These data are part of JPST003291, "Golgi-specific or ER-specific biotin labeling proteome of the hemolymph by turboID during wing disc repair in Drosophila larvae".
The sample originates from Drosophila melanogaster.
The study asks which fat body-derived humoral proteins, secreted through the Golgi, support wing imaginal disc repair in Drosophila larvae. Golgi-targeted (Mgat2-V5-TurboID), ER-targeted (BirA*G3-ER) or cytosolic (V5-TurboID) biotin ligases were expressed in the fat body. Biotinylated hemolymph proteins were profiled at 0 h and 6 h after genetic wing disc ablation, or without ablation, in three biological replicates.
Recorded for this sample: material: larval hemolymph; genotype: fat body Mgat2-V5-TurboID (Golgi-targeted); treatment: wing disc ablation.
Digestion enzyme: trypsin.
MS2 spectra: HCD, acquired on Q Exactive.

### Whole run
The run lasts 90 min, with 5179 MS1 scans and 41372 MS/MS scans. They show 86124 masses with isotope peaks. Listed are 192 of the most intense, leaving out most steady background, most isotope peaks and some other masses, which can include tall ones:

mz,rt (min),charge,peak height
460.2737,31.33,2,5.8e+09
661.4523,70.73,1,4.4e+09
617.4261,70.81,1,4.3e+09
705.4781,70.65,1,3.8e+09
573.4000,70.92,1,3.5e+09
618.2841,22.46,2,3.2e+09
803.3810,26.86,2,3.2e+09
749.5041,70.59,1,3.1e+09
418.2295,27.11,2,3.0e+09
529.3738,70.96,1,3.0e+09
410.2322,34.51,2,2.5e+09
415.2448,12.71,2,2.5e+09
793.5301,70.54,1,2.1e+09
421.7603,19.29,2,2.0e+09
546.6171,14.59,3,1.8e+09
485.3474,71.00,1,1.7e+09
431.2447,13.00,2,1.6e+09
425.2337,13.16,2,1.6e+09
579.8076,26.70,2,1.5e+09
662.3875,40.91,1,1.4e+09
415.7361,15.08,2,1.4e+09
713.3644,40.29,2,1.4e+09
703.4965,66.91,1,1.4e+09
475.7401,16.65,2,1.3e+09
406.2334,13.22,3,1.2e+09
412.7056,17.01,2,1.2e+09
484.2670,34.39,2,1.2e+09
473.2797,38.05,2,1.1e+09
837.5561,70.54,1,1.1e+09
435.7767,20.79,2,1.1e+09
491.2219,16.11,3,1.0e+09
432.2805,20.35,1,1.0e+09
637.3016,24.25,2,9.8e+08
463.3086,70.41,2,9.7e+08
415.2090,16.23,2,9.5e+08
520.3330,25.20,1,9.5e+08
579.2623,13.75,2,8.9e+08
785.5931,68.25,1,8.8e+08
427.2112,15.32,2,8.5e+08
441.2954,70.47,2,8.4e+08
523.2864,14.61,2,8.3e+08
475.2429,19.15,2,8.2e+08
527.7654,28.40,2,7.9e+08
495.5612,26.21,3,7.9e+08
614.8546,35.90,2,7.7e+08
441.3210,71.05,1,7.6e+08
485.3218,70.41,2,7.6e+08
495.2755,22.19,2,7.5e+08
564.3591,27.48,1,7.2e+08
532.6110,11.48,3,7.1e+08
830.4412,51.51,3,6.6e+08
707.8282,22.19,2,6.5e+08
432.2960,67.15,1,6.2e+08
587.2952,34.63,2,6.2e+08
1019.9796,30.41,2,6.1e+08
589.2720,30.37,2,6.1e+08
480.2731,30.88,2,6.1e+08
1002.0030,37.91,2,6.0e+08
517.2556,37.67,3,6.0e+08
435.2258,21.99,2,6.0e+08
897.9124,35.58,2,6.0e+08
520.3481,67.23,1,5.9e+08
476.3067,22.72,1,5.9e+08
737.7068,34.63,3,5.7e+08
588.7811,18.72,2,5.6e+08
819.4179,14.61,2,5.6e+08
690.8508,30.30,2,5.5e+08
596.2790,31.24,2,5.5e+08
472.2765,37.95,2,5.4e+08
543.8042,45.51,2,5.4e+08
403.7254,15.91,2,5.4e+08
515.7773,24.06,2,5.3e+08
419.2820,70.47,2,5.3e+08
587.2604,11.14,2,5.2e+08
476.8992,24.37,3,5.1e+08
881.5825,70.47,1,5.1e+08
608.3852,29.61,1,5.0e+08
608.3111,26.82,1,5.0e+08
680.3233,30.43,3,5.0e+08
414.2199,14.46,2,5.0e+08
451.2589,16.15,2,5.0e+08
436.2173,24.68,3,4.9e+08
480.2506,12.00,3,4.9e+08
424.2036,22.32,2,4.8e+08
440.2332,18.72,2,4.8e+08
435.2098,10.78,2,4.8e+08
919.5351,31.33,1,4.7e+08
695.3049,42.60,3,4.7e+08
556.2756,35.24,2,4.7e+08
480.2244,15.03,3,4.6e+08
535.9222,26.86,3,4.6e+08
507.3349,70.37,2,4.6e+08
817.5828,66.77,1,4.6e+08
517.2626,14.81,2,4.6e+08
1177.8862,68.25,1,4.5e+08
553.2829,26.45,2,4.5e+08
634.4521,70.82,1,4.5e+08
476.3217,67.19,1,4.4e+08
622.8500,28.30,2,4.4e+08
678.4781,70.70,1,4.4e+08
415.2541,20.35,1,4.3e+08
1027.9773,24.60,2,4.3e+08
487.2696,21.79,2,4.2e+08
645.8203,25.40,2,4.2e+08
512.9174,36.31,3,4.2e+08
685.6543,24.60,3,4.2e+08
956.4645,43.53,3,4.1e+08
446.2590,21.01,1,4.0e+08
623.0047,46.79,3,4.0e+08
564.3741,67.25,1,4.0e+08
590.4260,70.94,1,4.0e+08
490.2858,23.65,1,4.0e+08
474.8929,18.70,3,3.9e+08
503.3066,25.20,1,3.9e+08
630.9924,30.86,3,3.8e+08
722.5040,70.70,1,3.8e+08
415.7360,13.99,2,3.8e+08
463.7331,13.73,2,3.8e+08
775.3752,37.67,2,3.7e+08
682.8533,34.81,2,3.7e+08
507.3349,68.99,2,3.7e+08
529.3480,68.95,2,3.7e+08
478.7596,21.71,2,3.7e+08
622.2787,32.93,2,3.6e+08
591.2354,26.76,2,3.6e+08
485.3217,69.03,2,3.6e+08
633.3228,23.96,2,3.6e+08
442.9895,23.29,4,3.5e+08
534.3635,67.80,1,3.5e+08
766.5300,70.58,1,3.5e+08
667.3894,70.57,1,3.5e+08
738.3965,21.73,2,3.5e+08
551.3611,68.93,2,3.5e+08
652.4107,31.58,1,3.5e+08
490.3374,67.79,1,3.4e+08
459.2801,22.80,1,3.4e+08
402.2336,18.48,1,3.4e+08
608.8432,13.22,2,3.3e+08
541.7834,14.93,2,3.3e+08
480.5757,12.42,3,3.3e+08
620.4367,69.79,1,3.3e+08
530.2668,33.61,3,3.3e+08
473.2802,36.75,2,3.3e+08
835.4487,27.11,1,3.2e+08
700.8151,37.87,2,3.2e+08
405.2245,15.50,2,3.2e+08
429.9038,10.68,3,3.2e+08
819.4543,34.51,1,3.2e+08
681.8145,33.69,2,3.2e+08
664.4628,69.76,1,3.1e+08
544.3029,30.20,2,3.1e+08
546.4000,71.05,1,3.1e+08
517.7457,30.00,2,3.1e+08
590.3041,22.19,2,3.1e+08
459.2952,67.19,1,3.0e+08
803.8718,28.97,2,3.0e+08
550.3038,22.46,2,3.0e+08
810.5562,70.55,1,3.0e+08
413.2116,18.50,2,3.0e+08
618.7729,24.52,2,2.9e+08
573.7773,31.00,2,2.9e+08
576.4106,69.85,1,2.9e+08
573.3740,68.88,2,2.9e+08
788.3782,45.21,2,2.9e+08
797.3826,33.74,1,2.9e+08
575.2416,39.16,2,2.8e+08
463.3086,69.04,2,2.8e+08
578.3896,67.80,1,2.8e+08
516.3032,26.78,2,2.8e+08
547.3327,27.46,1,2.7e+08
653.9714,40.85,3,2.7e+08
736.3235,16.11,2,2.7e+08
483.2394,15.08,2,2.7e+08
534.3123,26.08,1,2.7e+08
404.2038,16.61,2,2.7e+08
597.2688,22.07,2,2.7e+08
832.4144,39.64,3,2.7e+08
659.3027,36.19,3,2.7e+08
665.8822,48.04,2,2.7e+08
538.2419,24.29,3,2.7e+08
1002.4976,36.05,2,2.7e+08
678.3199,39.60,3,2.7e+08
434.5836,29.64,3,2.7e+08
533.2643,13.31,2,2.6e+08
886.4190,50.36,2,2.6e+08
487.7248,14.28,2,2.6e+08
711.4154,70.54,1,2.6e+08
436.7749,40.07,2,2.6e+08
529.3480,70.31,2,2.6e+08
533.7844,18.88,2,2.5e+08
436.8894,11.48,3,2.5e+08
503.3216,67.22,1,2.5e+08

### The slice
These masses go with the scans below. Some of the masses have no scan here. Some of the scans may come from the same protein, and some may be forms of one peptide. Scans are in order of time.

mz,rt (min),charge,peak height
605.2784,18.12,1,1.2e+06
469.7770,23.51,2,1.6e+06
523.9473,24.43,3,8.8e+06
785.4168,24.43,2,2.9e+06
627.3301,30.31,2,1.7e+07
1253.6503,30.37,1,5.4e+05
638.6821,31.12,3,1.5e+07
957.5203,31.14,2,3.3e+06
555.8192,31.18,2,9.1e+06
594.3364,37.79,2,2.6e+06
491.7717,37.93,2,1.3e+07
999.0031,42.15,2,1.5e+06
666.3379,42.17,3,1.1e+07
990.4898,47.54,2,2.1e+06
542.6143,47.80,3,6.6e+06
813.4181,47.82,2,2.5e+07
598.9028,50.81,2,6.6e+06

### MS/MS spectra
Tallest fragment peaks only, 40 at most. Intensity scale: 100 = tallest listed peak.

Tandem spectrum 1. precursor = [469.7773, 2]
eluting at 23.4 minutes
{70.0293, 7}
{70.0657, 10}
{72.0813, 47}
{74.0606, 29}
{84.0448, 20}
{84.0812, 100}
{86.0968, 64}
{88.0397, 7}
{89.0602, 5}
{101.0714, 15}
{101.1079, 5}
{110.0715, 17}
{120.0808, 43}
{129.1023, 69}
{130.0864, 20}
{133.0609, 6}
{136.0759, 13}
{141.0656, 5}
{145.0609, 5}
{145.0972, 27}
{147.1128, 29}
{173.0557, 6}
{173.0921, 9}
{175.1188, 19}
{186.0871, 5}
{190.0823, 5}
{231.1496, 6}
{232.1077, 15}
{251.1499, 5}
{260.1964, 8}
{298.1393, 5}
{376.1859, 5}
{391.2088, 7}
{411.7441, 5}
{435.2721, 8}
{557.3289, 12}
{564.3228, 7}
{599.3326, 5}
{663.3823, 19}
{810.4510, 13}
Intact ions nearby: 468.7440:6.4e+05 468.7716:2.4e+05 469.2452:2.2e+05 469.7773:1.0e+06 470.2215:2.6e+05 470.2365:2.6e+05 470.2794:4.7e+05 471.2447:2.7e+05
Interpreted peaks: 175.1188 [y1], 435.2721 [y3], 663.3823 [y5], 810.4510 [y6], 101.1079 [a1], 376.1859 [FVE internal], 72.0813 [imm. V], 84.0448 [imm. E-H2O], 84.0812 [imm. K-NH3], 86.0968 [imm. L/I], 120.0808 [imm. F]
Peptide call: KFVEFIR, probability 99%
Source protein: Apolipophorins (apolpp, Q9V496)

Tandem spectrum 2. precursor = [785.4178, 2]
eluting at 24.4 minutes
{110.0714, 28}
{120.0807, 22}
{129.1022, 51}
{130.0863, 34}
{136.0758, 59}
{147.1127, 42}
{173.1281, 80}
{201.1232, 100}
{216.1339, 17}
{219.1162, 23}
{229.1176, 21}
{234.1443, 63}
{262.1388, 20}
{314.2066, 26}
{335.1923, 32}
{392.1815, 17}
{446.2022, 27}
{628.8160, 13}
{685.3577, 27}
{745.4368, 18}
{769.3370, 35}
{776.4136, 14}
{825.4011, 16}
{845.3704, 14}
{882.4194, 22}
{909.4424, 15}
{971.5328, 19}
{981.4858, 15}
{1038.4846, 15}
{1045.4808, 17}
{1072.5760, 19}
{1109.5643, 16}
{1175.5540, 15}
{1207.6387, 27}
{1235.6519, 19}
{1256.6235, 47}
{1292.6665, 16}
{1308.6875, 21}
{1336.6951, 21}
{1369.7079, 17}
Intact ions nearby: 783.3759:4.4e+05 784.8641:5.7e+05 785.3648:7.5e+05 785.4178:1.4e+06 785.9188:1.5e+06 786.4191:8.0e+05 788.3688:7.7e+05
Interpreted peaks: 147.1127 [y1], 234.1443 [y2], 335.1923 [y3], 825.4011 [y7], 1109.5643 [y9], 1256.6235 [y10], 628.8160 [y10 2+], 1369.7079 [y11], 685.3577 [y11 2+], 201.1232 [b2], 314.2066 [b3], 745.4368 [b6], 971.5328 [b8], 1072.5760 [b9], 1235.6519 [b10], 1336.6951 [b11], 129.1022 [y1-H2O], 130.0863 [y1-NH3], 216.1339 [y2-H2O], 173.1281 [a2], 1207.6387 [a10], 1308.6875 [a11], 776.4136 [parent-H2O 2+], 120.0807 [imm. F], 136.0758 [imm. Y]
Peptide call: SLIFQRPETYTSK, probability 99%
Source protein: Apolipophorins (apolpp, Q9V496)

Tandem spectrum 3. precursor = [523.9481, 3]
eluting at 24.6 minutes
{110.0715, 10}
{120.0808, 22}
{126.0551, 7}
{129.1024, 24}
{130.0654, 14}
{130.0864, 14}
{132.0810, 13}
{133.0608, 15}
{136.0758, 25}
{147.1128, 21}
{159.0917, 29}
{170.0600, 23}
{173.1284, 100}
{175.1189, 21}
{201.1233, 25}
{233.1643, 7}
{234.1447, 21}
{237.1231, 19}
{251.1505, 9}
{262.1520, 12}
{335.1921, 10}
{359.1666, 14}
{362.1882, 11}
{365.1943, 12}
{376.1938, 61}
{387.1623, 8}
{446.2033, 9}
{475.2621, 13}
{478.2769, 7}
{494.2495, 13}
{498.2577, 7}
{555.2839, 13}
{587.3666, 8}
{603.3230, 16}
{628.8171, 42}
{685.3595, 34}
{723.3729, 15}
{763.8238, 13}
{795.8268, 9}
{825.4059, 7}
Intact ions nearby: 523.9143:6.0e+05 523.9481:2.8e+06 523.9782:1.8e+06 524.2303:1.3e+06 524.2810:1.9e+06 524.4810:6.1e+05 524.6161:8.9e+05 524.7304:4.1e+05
Same neutral mass as scan 2, at another charge and at about the same time. Shared peaks include scan 2's b2, y1, y2, y3, y7, y10 2+ and y11 2+.
Interpreted peaks: 147.1128 [y1], 234.1447 [y2], 335.1921 [y3], 498.2577 [y4], 825.4059 [y7], 555.2839 [y9 2+], 628.8171 [y10 2+], 685.3595 [y11 2+], 201.1233 [b2], 129.1024 [y1-H2O], 130.0864 [y1-NH3], 173.1284 [a2], 120.0808 [imm. F], 136.0758 [imm. Y]
Peptide call: SLIFQRPETYTSK, probability 99%
Source protein: Apolipophorins (apolpp, Q9V496)

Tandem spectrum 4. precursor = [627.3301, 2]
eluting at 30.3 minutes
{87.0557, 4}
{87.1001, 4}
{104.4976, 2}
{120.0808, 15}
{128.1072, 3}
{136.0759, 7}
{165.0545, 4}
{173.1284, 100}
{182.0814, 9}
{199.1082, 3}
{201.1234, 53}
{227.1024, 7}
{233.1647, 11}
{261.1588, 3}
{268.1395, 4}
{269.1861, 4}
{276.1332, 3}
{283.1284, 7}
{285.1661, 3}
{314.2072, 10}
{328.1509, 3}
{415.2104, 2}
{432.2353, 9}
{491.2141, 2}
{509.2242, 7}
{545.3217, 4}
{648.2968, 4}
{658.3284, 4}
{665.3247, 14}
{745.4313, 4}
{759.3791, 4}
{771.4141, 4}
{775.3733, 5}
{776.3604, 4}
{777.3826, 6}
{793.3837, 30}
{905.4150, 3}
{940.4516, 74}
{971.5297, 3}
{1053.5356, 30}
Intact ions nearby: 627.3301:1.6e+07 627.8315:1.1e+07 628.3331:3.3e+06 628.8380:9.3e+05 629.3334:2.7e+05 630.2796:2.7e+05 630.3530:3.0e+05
Relative to scan 2, this peptide measures about 316.18 Da lighter. The peaks in common include that scan's b2, b3, b6 and b8. Moved by the same mass: that scan's y7 to 509.2242 (y4 here), y9 to 793.3837 (y6 here), y10 to 940.4516 (y7 here), y11 to 1053.5356 (y8 here).
Interpreted peaks: 182.0814 [y1], 283.1284 [y2], 509.2242 [y4], 665.3247 [y5], 793.3837 [y6], 940.4516 [y7], 1053.5356 [y8], 201.1234 [b2], 314.2072 [b3], 745.4313 [b6], 971.5297 [b8], 491.2141 [y4-H2O], 648.2968 [y5-NH3], 775.3733 [y6-H2O], 776.3604 [y6-NH3], 173.1284 [a2], 199.1082 [PE-CO internal], 227.1024 [PE internal], 233.1647 [IF-CO internal], 261.1588 [IF internal], 276.1332 [FQ internal], 285.1661 [QR internal], 328.1509 [PET internal], 432.2353 [FQR internal], 545.3217 [IFQR internal], 120.0808 [imm. F], 136.0759 [imm. Y]
Peptide call: SLIFQRPETY, probability 99%
Source protein: Apolipophorins (apolpp, Q9V496)

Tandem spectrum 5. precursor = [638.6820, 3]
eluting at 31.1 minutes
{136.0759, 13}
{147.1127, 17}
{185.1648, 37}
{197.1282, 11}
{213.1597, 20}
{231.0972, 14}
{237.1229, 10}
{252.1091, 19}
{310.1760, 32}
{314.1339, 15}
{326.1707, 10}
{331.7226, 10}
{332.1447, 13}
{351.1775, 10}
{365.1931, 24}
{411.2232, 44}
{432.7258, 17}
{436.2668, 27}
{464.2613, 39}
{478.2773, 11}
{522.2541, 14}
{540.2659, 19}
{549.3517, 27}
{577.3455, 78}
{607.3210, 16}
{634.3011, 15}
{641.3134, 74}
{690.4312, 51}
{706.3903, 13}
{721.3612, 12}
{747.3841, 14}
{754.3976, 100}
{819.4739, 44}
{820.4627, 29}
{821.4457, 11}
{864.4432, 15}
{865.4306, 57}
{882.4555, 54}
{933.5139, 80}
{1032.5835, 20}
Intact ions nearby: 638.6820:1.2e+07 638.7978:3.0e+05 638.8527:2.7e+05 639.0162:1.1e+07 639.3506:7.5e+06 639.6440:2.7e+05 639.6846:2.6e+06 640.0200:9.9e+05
Interpreted peaks: 147.1127 [y1], 310.1760 [y2], 411.2232 [y3], 540.2659 [y4], 641.3134 [y5], 754.3976 [y6], 882.4555 [y7], 213.1597 [b2], 464.2613 [b4], 577.3455 [b5], 690.4312 [b6], 819.4739 [b7], 933.5139 [b8], 1032.5835 [b9], 522.2541 [y4-H2O], 864.4432 [y7-H2O], 865.4306 [y7-NH3], 432.7258 [y7-H2O 2+], 185.1648 [a2], 436.2668 [a4], 549.3517 [a5], 231.0972 [TE internal], 252.1091 [NH internal], 314.1339 [TET-H2O internal], 332.1447 [TET internal], 351.1775 [VNH internal], 365.1931 [NHL internal], 478.2773 [NHLI internal], 136.0759 [imm. Y]
Peptide call: IVNHLIENVQLTETYK, probability 99%
Source protein: Apolipophorins (apolpp, Q9V496)

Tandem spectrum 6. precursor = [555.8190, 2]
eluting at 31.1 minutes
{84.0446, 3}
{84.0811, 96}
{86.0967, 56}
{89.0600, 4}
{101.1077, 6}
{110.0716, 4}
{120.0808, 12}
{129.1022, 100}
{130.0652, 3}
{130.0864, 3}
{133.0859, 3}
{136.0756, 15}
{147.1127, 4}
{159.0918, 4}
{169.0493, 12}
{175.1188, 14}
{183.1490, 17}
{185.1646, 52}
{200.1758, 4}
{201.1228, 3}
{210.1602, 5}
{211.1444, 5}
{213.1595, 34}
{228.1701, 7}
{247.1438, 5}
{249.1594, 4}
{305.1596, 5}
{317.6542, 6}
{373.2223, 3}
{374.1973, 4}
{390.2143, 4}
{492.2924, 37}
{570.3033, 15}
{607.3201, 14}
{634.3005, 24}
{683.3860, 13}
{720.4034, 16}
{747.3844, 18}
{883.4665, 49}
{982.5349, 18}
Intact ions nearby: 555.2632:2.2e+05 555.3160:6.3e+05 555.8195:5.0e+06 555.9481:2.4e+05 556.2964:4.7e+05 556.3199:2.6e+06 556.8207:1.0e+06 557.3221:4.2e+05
Interpreted peaks: 175.1188 [y1], 492.2924 [y4], 607.3201 [y5], 720.4034 [y6], 883.4665 [y7], 982.5349 [y8], 228.1701 [b2], 305.1596 [y2-NH3], 210.1602 [b2-H2O], 211.1444 [b2-NH3], 373.2223 [b3-H2O], 101.1077 [a1], 200.1758 [a2], 84.0811 [imm. K-NH3], 86.0967 [imm. L/I], 120.0808 [imm. F], 136.0756 [imm. Y]
Peptide call: KVYLDGLFR, probability 99%
Source protein: Apolipophorins (apolpp, Q9V496)

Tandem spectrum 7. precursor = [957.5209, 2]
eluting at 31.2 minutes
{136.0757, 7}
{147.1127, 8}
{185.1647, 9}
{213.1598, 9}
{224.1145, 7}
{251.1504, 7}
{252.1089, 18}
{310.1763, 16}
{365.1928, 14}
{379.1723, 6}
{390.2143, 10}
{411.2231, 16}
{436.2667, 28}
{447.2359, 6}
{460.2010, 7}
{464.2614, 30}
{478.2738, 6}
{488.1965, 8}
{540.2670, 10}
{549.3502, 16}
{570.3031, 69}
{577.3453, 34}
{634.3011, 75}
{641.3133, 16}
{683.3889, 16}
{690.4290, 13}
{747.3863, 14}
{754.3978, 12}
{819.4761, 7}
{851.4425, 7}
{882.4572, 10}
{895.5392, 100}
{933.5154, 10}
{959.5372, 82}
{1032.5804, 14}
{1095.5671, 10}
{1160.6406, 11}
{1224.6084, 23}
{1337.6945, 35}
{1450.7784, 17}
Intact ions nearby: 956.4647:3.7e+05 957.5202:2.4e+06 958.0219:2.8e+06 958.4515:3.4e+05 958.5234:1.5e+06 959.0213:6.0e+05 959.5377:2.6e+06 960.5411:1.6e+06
The same neutral mass as scan 5, in a different charge state and at about the same time. Shared peaks include scan 5's b9, y1, y2, y3, y4, y5, y6 and y7.
Interpreted peaks: 147.1127 [y1], 310.1763 [y2], 411.2231 [y3], 540.2670 [y4], 641.3133 [y5], 754.3978 [y6], 882.4572 [y7], 1095.5671 [y9], 1224.6084 [y10], 1337.6945 [y11], 1450.7784 [y12], 851.4425 [y14 2+], 213.1598 [b2], 464.2614 [b4], 577.3453 [b5], 690.4290 [b6], 819.4761 [b7], 933.5154 [b8], 1032.5804 [b9], 1160.6406 [b10], 447.2359 [b4-NH3], 185.1647 [a2], 436.2667 [a4], 549.3502 [a5], 224.1145 [NH-CO internal], 251.1504 [HL internal], 252.1089 [NH internal], 365.1928 [NHL internal], 478.2738 [NHLI internal], 136.0757 [imm. Y]
Peptide call: IVNHLIENVQLTETYK, probability 99%
Source protein: Apolipophorins (apolpp, Q9V496)

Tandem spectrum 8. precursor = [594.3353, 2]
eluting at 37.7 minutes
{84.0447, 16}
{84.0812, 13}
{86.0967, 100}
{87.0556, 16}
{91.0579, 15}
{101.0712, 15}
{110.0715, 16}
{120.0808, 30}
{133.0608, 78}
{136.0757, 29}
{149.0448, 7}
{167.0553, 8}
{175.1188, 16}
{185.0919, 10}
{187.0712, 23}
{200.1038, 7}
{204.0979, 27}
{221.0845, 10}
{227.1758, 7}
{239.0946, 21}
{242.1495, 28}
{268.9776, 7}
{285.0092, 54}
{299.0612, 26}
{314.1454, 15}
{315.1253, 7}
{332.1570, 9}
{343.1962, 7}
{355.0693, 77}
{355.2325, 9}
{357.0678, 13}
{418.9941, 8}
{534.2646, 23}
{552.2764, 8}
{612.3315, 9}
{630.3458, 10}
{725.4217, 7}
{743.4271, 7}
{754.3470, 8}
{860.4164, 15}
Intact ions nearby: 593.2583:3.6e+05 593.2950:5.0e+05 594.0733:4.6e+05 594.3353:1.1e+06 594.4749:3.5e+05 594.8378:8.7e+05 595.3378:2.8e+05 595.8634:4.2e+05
Interpreted peaks: 133.0608 [y1], 204.0979 [y2], 332.1570 [y3], 242.1495 [b3], 343.1962 [b4], 630.3458 [b7], 743.4271 [b8], 187.0712 [y2-NH3], 314.1454 [y3-H2O], 612.3315 [b7-H2O], 725.4217 [b8-H2O], 101.0712 [a2], 200.1038 [QA internal], 227.1758 [LL internal], 355.2325 [LLQ internal], 84.0447 [imm. Q-NH3], 86.0967 [imm. L/I], 87.0556 [imm. N]
Peptide call: AGITSSLLLQAN, probability 99%
Source protein: Apolipophorins (apolpp, Q9V496)

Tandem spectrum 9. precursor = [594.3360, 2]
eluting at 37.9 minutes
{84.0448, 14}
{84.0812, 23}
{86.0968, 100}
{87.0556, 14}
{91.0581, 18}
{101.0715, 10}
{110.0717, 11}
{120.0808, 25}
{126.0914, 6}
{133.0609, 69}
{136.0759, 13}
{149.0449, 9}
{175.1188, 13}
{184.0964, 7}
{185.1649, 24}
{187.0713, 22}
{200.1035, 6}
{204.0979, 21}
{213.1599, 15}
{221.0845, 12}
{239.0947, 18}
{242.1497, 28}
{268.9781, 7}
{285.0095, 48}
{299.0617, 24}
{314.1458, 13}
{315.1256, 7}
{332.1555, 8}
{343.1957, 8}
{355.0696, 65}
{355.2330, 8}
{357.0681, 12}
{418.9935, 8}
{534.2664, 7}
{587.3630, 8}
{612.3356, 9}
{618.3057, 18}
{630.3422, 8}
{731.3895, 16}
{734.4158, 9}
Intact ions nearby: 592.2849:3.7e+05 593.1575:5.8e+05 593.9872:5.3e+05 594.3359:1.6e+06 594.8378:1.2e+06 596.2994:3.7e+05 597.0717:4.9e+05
The same precursor as scan 8 and at about the same time. Shared peaks include scan 8's b3, b4, b7, y1, y2 and y3.
Interpreted peaks: 133.0609 [y1], 204.0979 [y2], 332.1555 [y3], 242.1497 [b3], 343.1957 [b4], 630.3422 [b7], 187.0713 [y2-NH3], 314.1458 [y3-H2O], 315.1256 [y3-NH3], 612.3356 [b7-H2O], 101.0715 [a2], 355.2330 [LLQ internal], 84.0448 [imm. Q-NH3], 86.0968 [imm. L/I], 87.0556 [imm. N]
Peptide call: AGITSSLLLQAN, probability 99%
Source protein: Apolipophorins (apolpp, Q9V496)

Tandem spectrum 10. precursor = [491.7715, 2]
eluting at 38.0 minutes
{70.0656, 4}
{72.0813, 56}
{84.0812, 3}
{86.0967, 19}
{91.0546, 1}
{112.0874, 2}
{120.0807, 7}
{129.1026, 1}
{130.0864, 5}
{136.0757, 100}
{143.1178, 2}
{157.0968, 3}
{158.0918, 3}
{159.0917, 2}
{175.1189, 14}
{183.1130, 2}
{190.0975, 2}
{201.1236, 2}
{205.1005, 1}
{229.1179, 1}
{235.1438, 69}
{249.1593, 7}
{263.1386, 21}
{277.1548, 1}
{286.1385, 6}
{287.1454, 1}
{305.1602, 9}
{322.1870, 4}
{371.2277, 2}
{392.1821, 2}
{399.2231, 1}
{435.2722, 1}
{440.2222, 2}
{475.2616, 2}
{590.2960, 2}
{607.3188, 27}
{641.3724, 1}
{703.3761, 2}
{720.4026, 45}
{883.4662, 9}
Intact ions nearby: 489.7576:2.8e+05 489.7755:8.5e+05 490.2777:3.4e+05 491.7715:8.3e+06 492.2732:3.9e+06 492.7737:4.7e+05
Against scan 6, this peptide measures about 128.09 Da lighter. Recurring here: that scan's y1, y5, y6 and y7.
Interpreted peaks: 175.1189 [y1], 322.1870 [y2], 435.2722 [y3], 607.3188 [y5], 720.4026 [y6], 883.4662 [y7], 263.1386 [b2], 158.0918 [y1-NH3], 305.1602 [y2-NH3], 475.2616 [y4-NH3], 590.2960 [y5-NH3], 703.3761 [y6-NH3], 235.1438 [a2], 201.1236 [LD-CO internal], 229.1179 [LD internal], 249.1593 [YL-CO internal], 277.1548 [YL internal], 286.1385 [LDG internal], 392.1821 [YLD internal], 399.2231 [LDGL internal], 72.0813 [imm. V], 86.0967 [imm. L/I], 112.0874 [imm. R-NH3], 120.0807 [imm. F], 136.0757 [imm. Y]
Peptide call: VYLDGLFR, probability 99%
Source protein: Apolipophorins (apolpp, Q9V496)

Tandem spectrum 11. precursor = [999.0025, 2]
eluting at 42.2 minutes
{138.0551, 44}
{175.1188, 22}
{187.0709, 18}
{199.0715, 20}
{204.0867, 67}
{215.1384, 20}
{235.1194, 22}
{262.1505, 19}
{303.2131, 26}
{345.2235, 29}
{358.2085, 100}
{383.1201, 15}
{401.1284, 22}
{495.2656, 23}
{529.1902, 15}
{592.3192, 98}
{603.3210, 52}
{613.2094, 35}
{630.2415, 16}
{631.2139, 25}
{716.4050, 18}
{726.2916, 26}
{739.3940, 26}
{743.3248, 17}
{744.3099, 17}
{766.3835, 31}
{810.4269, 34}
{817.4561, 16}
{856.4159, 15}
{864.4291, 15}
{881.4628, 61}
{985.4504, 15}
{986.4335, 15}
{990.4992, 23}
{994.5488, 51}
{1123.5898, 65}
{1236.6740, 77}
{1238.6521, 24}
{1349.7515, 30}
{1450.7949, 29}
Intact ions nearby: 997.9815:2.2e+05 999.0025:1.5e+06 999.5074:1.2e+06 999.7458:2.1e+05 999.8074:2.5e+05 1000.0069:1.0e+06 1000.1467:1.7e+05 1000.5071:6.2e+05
Interpreted peaks: 358.2085 [y3], 495.2656 [y4], 592.3192 [y5], 739.3940 [y6], 810.4269 [y7], 881.4628 [y8], 994.5488 [y9], 1123.5898 [y10], 1236.6740 [y11], 1349.7515 [y12], 1450.7949 [y13], 864.4291 [y8-NH3], 199.0715 [b2-NH3], 401.1284 [b4-NH3], 529.1902 [b5-H2O], 630.2415 [b6-H2O], 631.2139 [b6-NH3], 743.3248 [b7-H2O], 744.3099 [b7-NH3], 985.4504 [b9-H2O], 986.4335 [b9-NH3], 990.4992 [parent-NH3 2+], 215.1384 [TL internal], 235.1194 [PH internal]
Peptide call: QSDSETLLELAAFPHPNK, probability 99%
Source protein: Apolipophorins (apolpp, Q9V496)

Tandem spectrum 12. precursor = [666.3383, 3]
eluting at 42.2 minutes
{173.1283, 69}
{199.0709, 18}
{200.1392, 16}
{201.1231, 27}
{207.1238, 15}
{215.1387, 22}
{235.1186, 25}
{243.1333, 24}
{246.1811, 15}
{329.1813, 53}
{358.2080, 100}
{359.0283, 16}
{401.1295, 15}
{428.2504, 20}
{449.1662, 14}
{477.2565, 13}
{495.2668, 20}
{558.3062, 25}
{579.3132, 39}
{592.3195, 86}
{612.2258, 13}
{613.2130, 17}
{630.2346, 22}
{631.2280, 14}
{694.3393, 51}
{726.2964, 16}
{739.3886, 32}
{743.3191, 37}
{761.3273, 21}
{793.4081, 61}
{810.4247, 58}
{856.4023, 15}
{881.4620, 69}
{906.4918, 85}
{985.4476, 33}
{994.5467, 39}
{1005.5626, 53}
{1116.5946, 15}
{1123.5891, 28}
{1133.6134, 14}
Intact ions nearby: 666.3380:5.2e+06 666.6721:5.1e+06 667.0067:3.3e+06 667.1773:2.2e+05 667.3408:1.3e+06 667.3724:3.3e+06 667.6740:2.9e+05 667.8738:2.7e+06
The same neutral mass as scan 11, at another charge and at about the same time. The peaks in common include scan 11's y3, y4, y5, y6, y7, y8, y9 and y10.
Interpreted peaks: 358.2080 [y3], 495.2668 [y4], 592.3195 [y5], 739.3886 [y6], 810.4247 [y7], 881.4620 [y8], 994.5467 [y9], 1123.5891 [y10], 761.3273 [b7], 477.2565 [y4-H2O], 199.0709 [b2-NH3], 401.1295 [b4-NH3], 630.2346 [b6-H2O], 743.3191 [b7-H2O], 856.4023 [b8-H2O], 985.4476 [b9-H2O], 207.1238 [PH-CO internal], 215.1387 [TL internal], 235.1186 [PH internal], 243.1333 [LE internal]
Peptide call: QSDSETLLELAAFPHPNK, probability 99%
Source protein: Apolipophorins (apolpp, Q9V496)

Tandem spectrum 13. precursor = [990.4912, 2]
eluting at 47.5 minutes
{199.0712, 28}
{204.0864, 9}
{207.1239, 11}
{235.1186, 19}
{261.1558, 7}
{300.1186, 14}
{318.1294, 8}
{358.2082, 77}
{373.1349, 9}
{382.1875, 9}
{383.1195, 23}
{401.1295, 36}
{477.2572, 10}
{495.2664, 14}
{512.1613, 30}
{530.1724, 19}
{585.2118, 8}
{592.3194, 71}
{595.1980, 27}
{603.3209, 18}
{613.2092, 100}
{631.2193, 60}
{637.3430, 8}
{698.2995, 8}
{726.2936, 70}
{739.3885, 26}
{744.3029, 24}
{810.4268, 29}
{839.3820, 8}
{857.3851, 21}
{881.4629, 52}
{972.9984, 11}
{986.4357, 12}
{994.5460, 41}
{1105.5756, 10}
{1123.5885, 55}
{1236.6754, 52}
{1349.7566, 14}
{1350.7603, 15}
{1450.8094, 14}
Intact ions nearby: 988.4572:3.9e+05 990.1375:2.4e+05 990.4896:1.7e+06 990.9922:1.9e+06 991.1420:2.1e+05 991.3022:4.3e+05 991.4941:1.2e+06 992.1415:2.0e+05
Relative to scan 11, this peptide measures about 17.02 Da lighter. Recurring here: scan 11's y6, y7, y8, y9, y10, y11, y12 and y13.
Interpreted peaks: 261.1558 [y2], 358.2082 [y3], 495.2664 [y4], 592.3194 [y5], 739.3885 [y6], 810.4268 [y7], 881.4629 [y8], 994.5460 [y9], 1123.5885 [y10], 1236.6754 [y11], 1349.7566 [y12], 1450.8094 [y13], 199.0712 [b2], 401.1295 [b4], 530.1724 [b5], 631.2193 [b6], 744.3029 [b7], 857.3851 [b8], 986.4357 [b9], 477.2572 [y4-H2O], 1105.5756 [y10-H2O], 383.1195 [b4-H2O], 512.1613 [b5-H2O], 613.2092 [b6-H2O], 726.2936 [b7-H2O], 839.3820 [b8-H2O], 373.1349 [a4], 207.1239 [PH-CO internal], 235.1186 [PH internal], 300.1186 [SET-H2O internal], 318.1294 [SET internal], 382.1875 [FPH internal], 1350.7603 [y12 iso1]
Peptide call: [Gln->pyro-Glu]-QSDSETLLELAAFPHPNK, probability 99%
Source protein: Apolipophorins (apolpp, Q9V496)

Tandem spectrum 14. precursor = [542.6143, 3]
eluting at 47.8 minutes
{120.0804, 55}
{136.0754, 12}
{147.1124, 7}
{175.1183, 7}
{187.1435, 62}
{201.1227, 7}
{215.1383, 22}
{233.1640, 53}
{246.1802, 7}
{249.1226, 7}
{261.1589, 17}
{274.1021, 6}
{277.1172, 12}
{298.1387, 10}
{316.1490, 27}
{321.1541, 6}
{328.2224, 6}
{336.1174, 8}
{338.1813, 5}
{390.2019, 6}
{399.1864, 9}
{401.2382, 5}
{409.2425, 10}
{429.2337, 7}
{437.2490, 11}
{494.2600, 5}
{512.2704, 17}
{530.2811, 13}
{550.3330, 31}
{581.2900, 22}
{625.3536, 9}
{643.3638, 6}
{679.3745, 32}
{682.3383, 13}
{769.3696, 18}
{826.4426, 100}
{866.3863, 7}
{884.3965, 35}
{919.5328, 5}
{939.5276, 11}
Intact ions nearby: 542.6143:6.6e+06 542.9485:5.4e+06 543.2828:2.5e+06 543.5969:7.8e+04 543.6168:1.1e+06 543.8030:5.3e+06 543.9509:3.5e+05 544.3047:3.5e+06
Interpreted peaks: 147.1124 [y1], 246.1802 [y2], 409.2425 [y3], 581.2900 [y5], 682.3383 [y6], 769.3696 [y7], 884.3965 [y8], 215.1383 [b2], 328.2224 [b3], 530.2811 [b5], 643.3638 [b6], 866.3863 [y8-H2O], 512.2704 [b5-H2O], 625.3536 [b6-H2O], 187.1435 [a2], 274.1021 [TGD internal], 298.1387 [LSD-H2O internal], 316.1490 [LSD internal], 336.1174 [GDY internal], 429.2337 [ILSD internal], 136.0754 [imm. Y]
Peptide call: TILSDLVDSTGDYVK, probability 99%
Source protein: Apolipophorins (apolpp, Q9V496)

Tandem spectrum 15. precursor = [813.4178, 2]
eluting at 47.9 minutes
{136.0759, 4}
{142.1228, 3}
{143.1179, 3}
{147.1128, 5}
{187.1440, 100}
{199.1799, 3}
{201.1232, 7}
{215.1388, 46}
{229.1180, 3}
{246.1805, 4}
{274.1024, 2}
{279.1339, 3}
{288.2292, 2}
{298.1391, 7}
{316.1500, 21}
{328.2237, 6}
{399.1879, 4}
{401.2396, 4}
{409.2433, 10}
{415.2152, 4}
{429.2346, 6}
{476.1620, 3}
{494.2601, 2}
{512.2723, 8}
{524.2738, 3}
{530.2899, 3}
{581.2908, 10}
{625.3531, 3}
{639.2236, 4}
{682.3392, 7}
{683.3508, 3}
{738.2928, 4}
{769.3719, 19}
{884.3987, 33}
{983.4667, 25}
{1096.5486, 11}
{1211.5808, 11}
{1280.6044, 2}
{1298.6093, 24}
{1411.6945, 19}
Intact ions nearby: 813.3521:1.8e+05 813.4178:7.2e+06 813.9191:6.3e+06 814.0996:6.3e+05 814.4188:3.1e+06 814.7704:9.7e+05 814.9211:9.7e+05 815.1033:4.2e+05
The same neutral mass as scan 14, in a different charge state and at about the same time. Recurring here: scan 14's b3, y1, y2, y3, y5, y6, y7 and y8.
Interpreted peaks: 147.1128 [y1], 246.1805 [y2], 409.2433 [y3], 524.2738 [y4], 581.2908 [y5], 682.3392 [y6], 769.3719 [y7], 884.3987 [y8], 983.4667 [y9], 1096.5486 [y10], 1211.5808 [y11], 1298.6093 [y12], 1411.6945 [y13], 215.1388 [b2], 328.2237 [b3], 1280.6044 [y12-H2O], 512.2723 [b5-H2O], 625.3531 [b6-H2O], 187.1440 [a2], 201.1232 [LS internal], 229.1180 [DL internal], 274.1024 [TGD internal], 298.1391 [LSD-H2O internal], 316.1500 [LSD internal], 415.2152 [SDLV internal], 429.2346 [ILSD internal], 136.0759 [imm. Y]
Peptide call: TILSDLVDSTGDYVK, probability 99%
Source protein: Apolipophorins (apolpp, Q9V496)

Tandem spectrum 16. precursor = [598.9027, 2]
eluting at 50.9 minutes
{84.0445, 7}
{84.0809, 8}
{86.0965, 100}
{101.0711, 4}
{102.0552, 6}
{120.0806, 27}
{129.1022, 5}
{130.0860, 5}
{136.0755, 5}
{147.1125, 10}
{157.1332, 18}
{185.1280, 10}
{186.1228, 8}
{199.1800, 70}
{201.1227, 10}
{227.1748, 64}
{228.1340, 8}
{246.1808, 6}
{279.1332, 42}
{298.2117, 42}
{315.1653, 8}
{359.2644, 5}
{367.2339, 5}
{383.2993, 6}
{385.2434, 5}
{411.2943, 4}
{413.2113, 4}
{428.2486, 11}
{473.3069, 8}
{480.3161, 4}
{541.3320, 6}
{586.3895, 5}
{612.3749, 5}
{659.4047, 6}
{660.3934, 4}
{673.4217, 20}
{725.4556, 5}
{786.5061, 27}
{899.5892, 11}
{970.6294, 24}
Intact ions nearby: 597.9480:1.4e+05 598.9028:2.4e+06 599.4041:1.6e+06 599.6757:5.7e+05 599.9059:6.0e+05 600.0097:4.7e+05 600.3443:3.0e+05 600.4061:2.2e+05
Interpreted peaks: 147.1125 [y1], 246.1808 [y2], 359.2644 [y3], 473.3069 [y4], 586.3895 [y5], 673.4217 [y6], 786.5061 [y7], 899.5892 [y8], 970.6294 [y9], 227.1748 [b2], 298.2117 [b3], 411.2943 [b4], 129.1022 [y1-H2O], 130.0860 [y1-NH3], 385.2434 [y7-NH3 2+], 199.1800 [a2], 383.2993 [a4], 157.1332 [LA-CO internal], 185.1280 [LA internal], 201.1227 [LS internal], 228.1340 [LN internal], 315.1653 [SLN internal], 428.2486 [LSLN internal], 84.0809 [imm. K-NH3], 86.0965 [imm. L/I]
Peptide call: LLAILSLNIVK, probability 99%
Source protein: Apolipophorins (apolpp, Q9V496)

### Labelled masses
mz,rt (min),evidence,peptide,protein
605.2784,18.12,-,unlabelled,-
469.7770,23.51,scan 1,KFVEFIR,apolpp
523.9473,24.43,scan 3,SLIFQRPETYTSK,apolpp
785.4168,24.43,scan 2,SLIFQRPETYTSK,apolpp
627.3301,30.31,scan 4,SLIFQRPETY,apolpp
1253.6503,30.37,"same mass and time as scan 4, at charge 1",SLIFQRPETY,apolpp
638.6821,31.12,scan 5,IVNHLIENVQLTETYK,apolpp
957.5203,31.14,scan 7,IVNHLIENVQLTETYK,apolpp
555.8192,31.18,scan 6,KVYLDGLFR,apolpp
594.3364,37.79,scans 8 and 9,AGITSSLLLQAN,apolpp
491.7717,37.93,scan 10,VYLDGLFR,apolpp
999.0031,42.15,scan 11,QSDSETLLELAAFPHPNK,apolpp
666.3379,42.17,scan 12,QSDSETLLELAAFPHPNK,apolpp
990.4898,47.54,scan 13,[Gln->pyro-Glu]-QSDSETLLELAAFPHPNK,apolpp
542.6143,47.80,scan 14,TILSDLVDSTGDYVK,apolpp
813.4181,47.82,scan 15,TILSDLVDSTGDYVK,apolpp
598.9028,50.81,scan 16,LLAILSLNIVK,apolpp

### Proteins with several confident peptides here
- Scans 1, 2, 3, 4, 5, 6, 7, 8, 9, 10, 11, 12, 13, 14, 15 and 16: 10 peptides of Apolipophorins (apolpp, Q9V496). These scans cover residues 211-222, 229-244, 284-296, 303-317, 323-329, 333-350, 355-363 and 386-396 of its 3351 residues.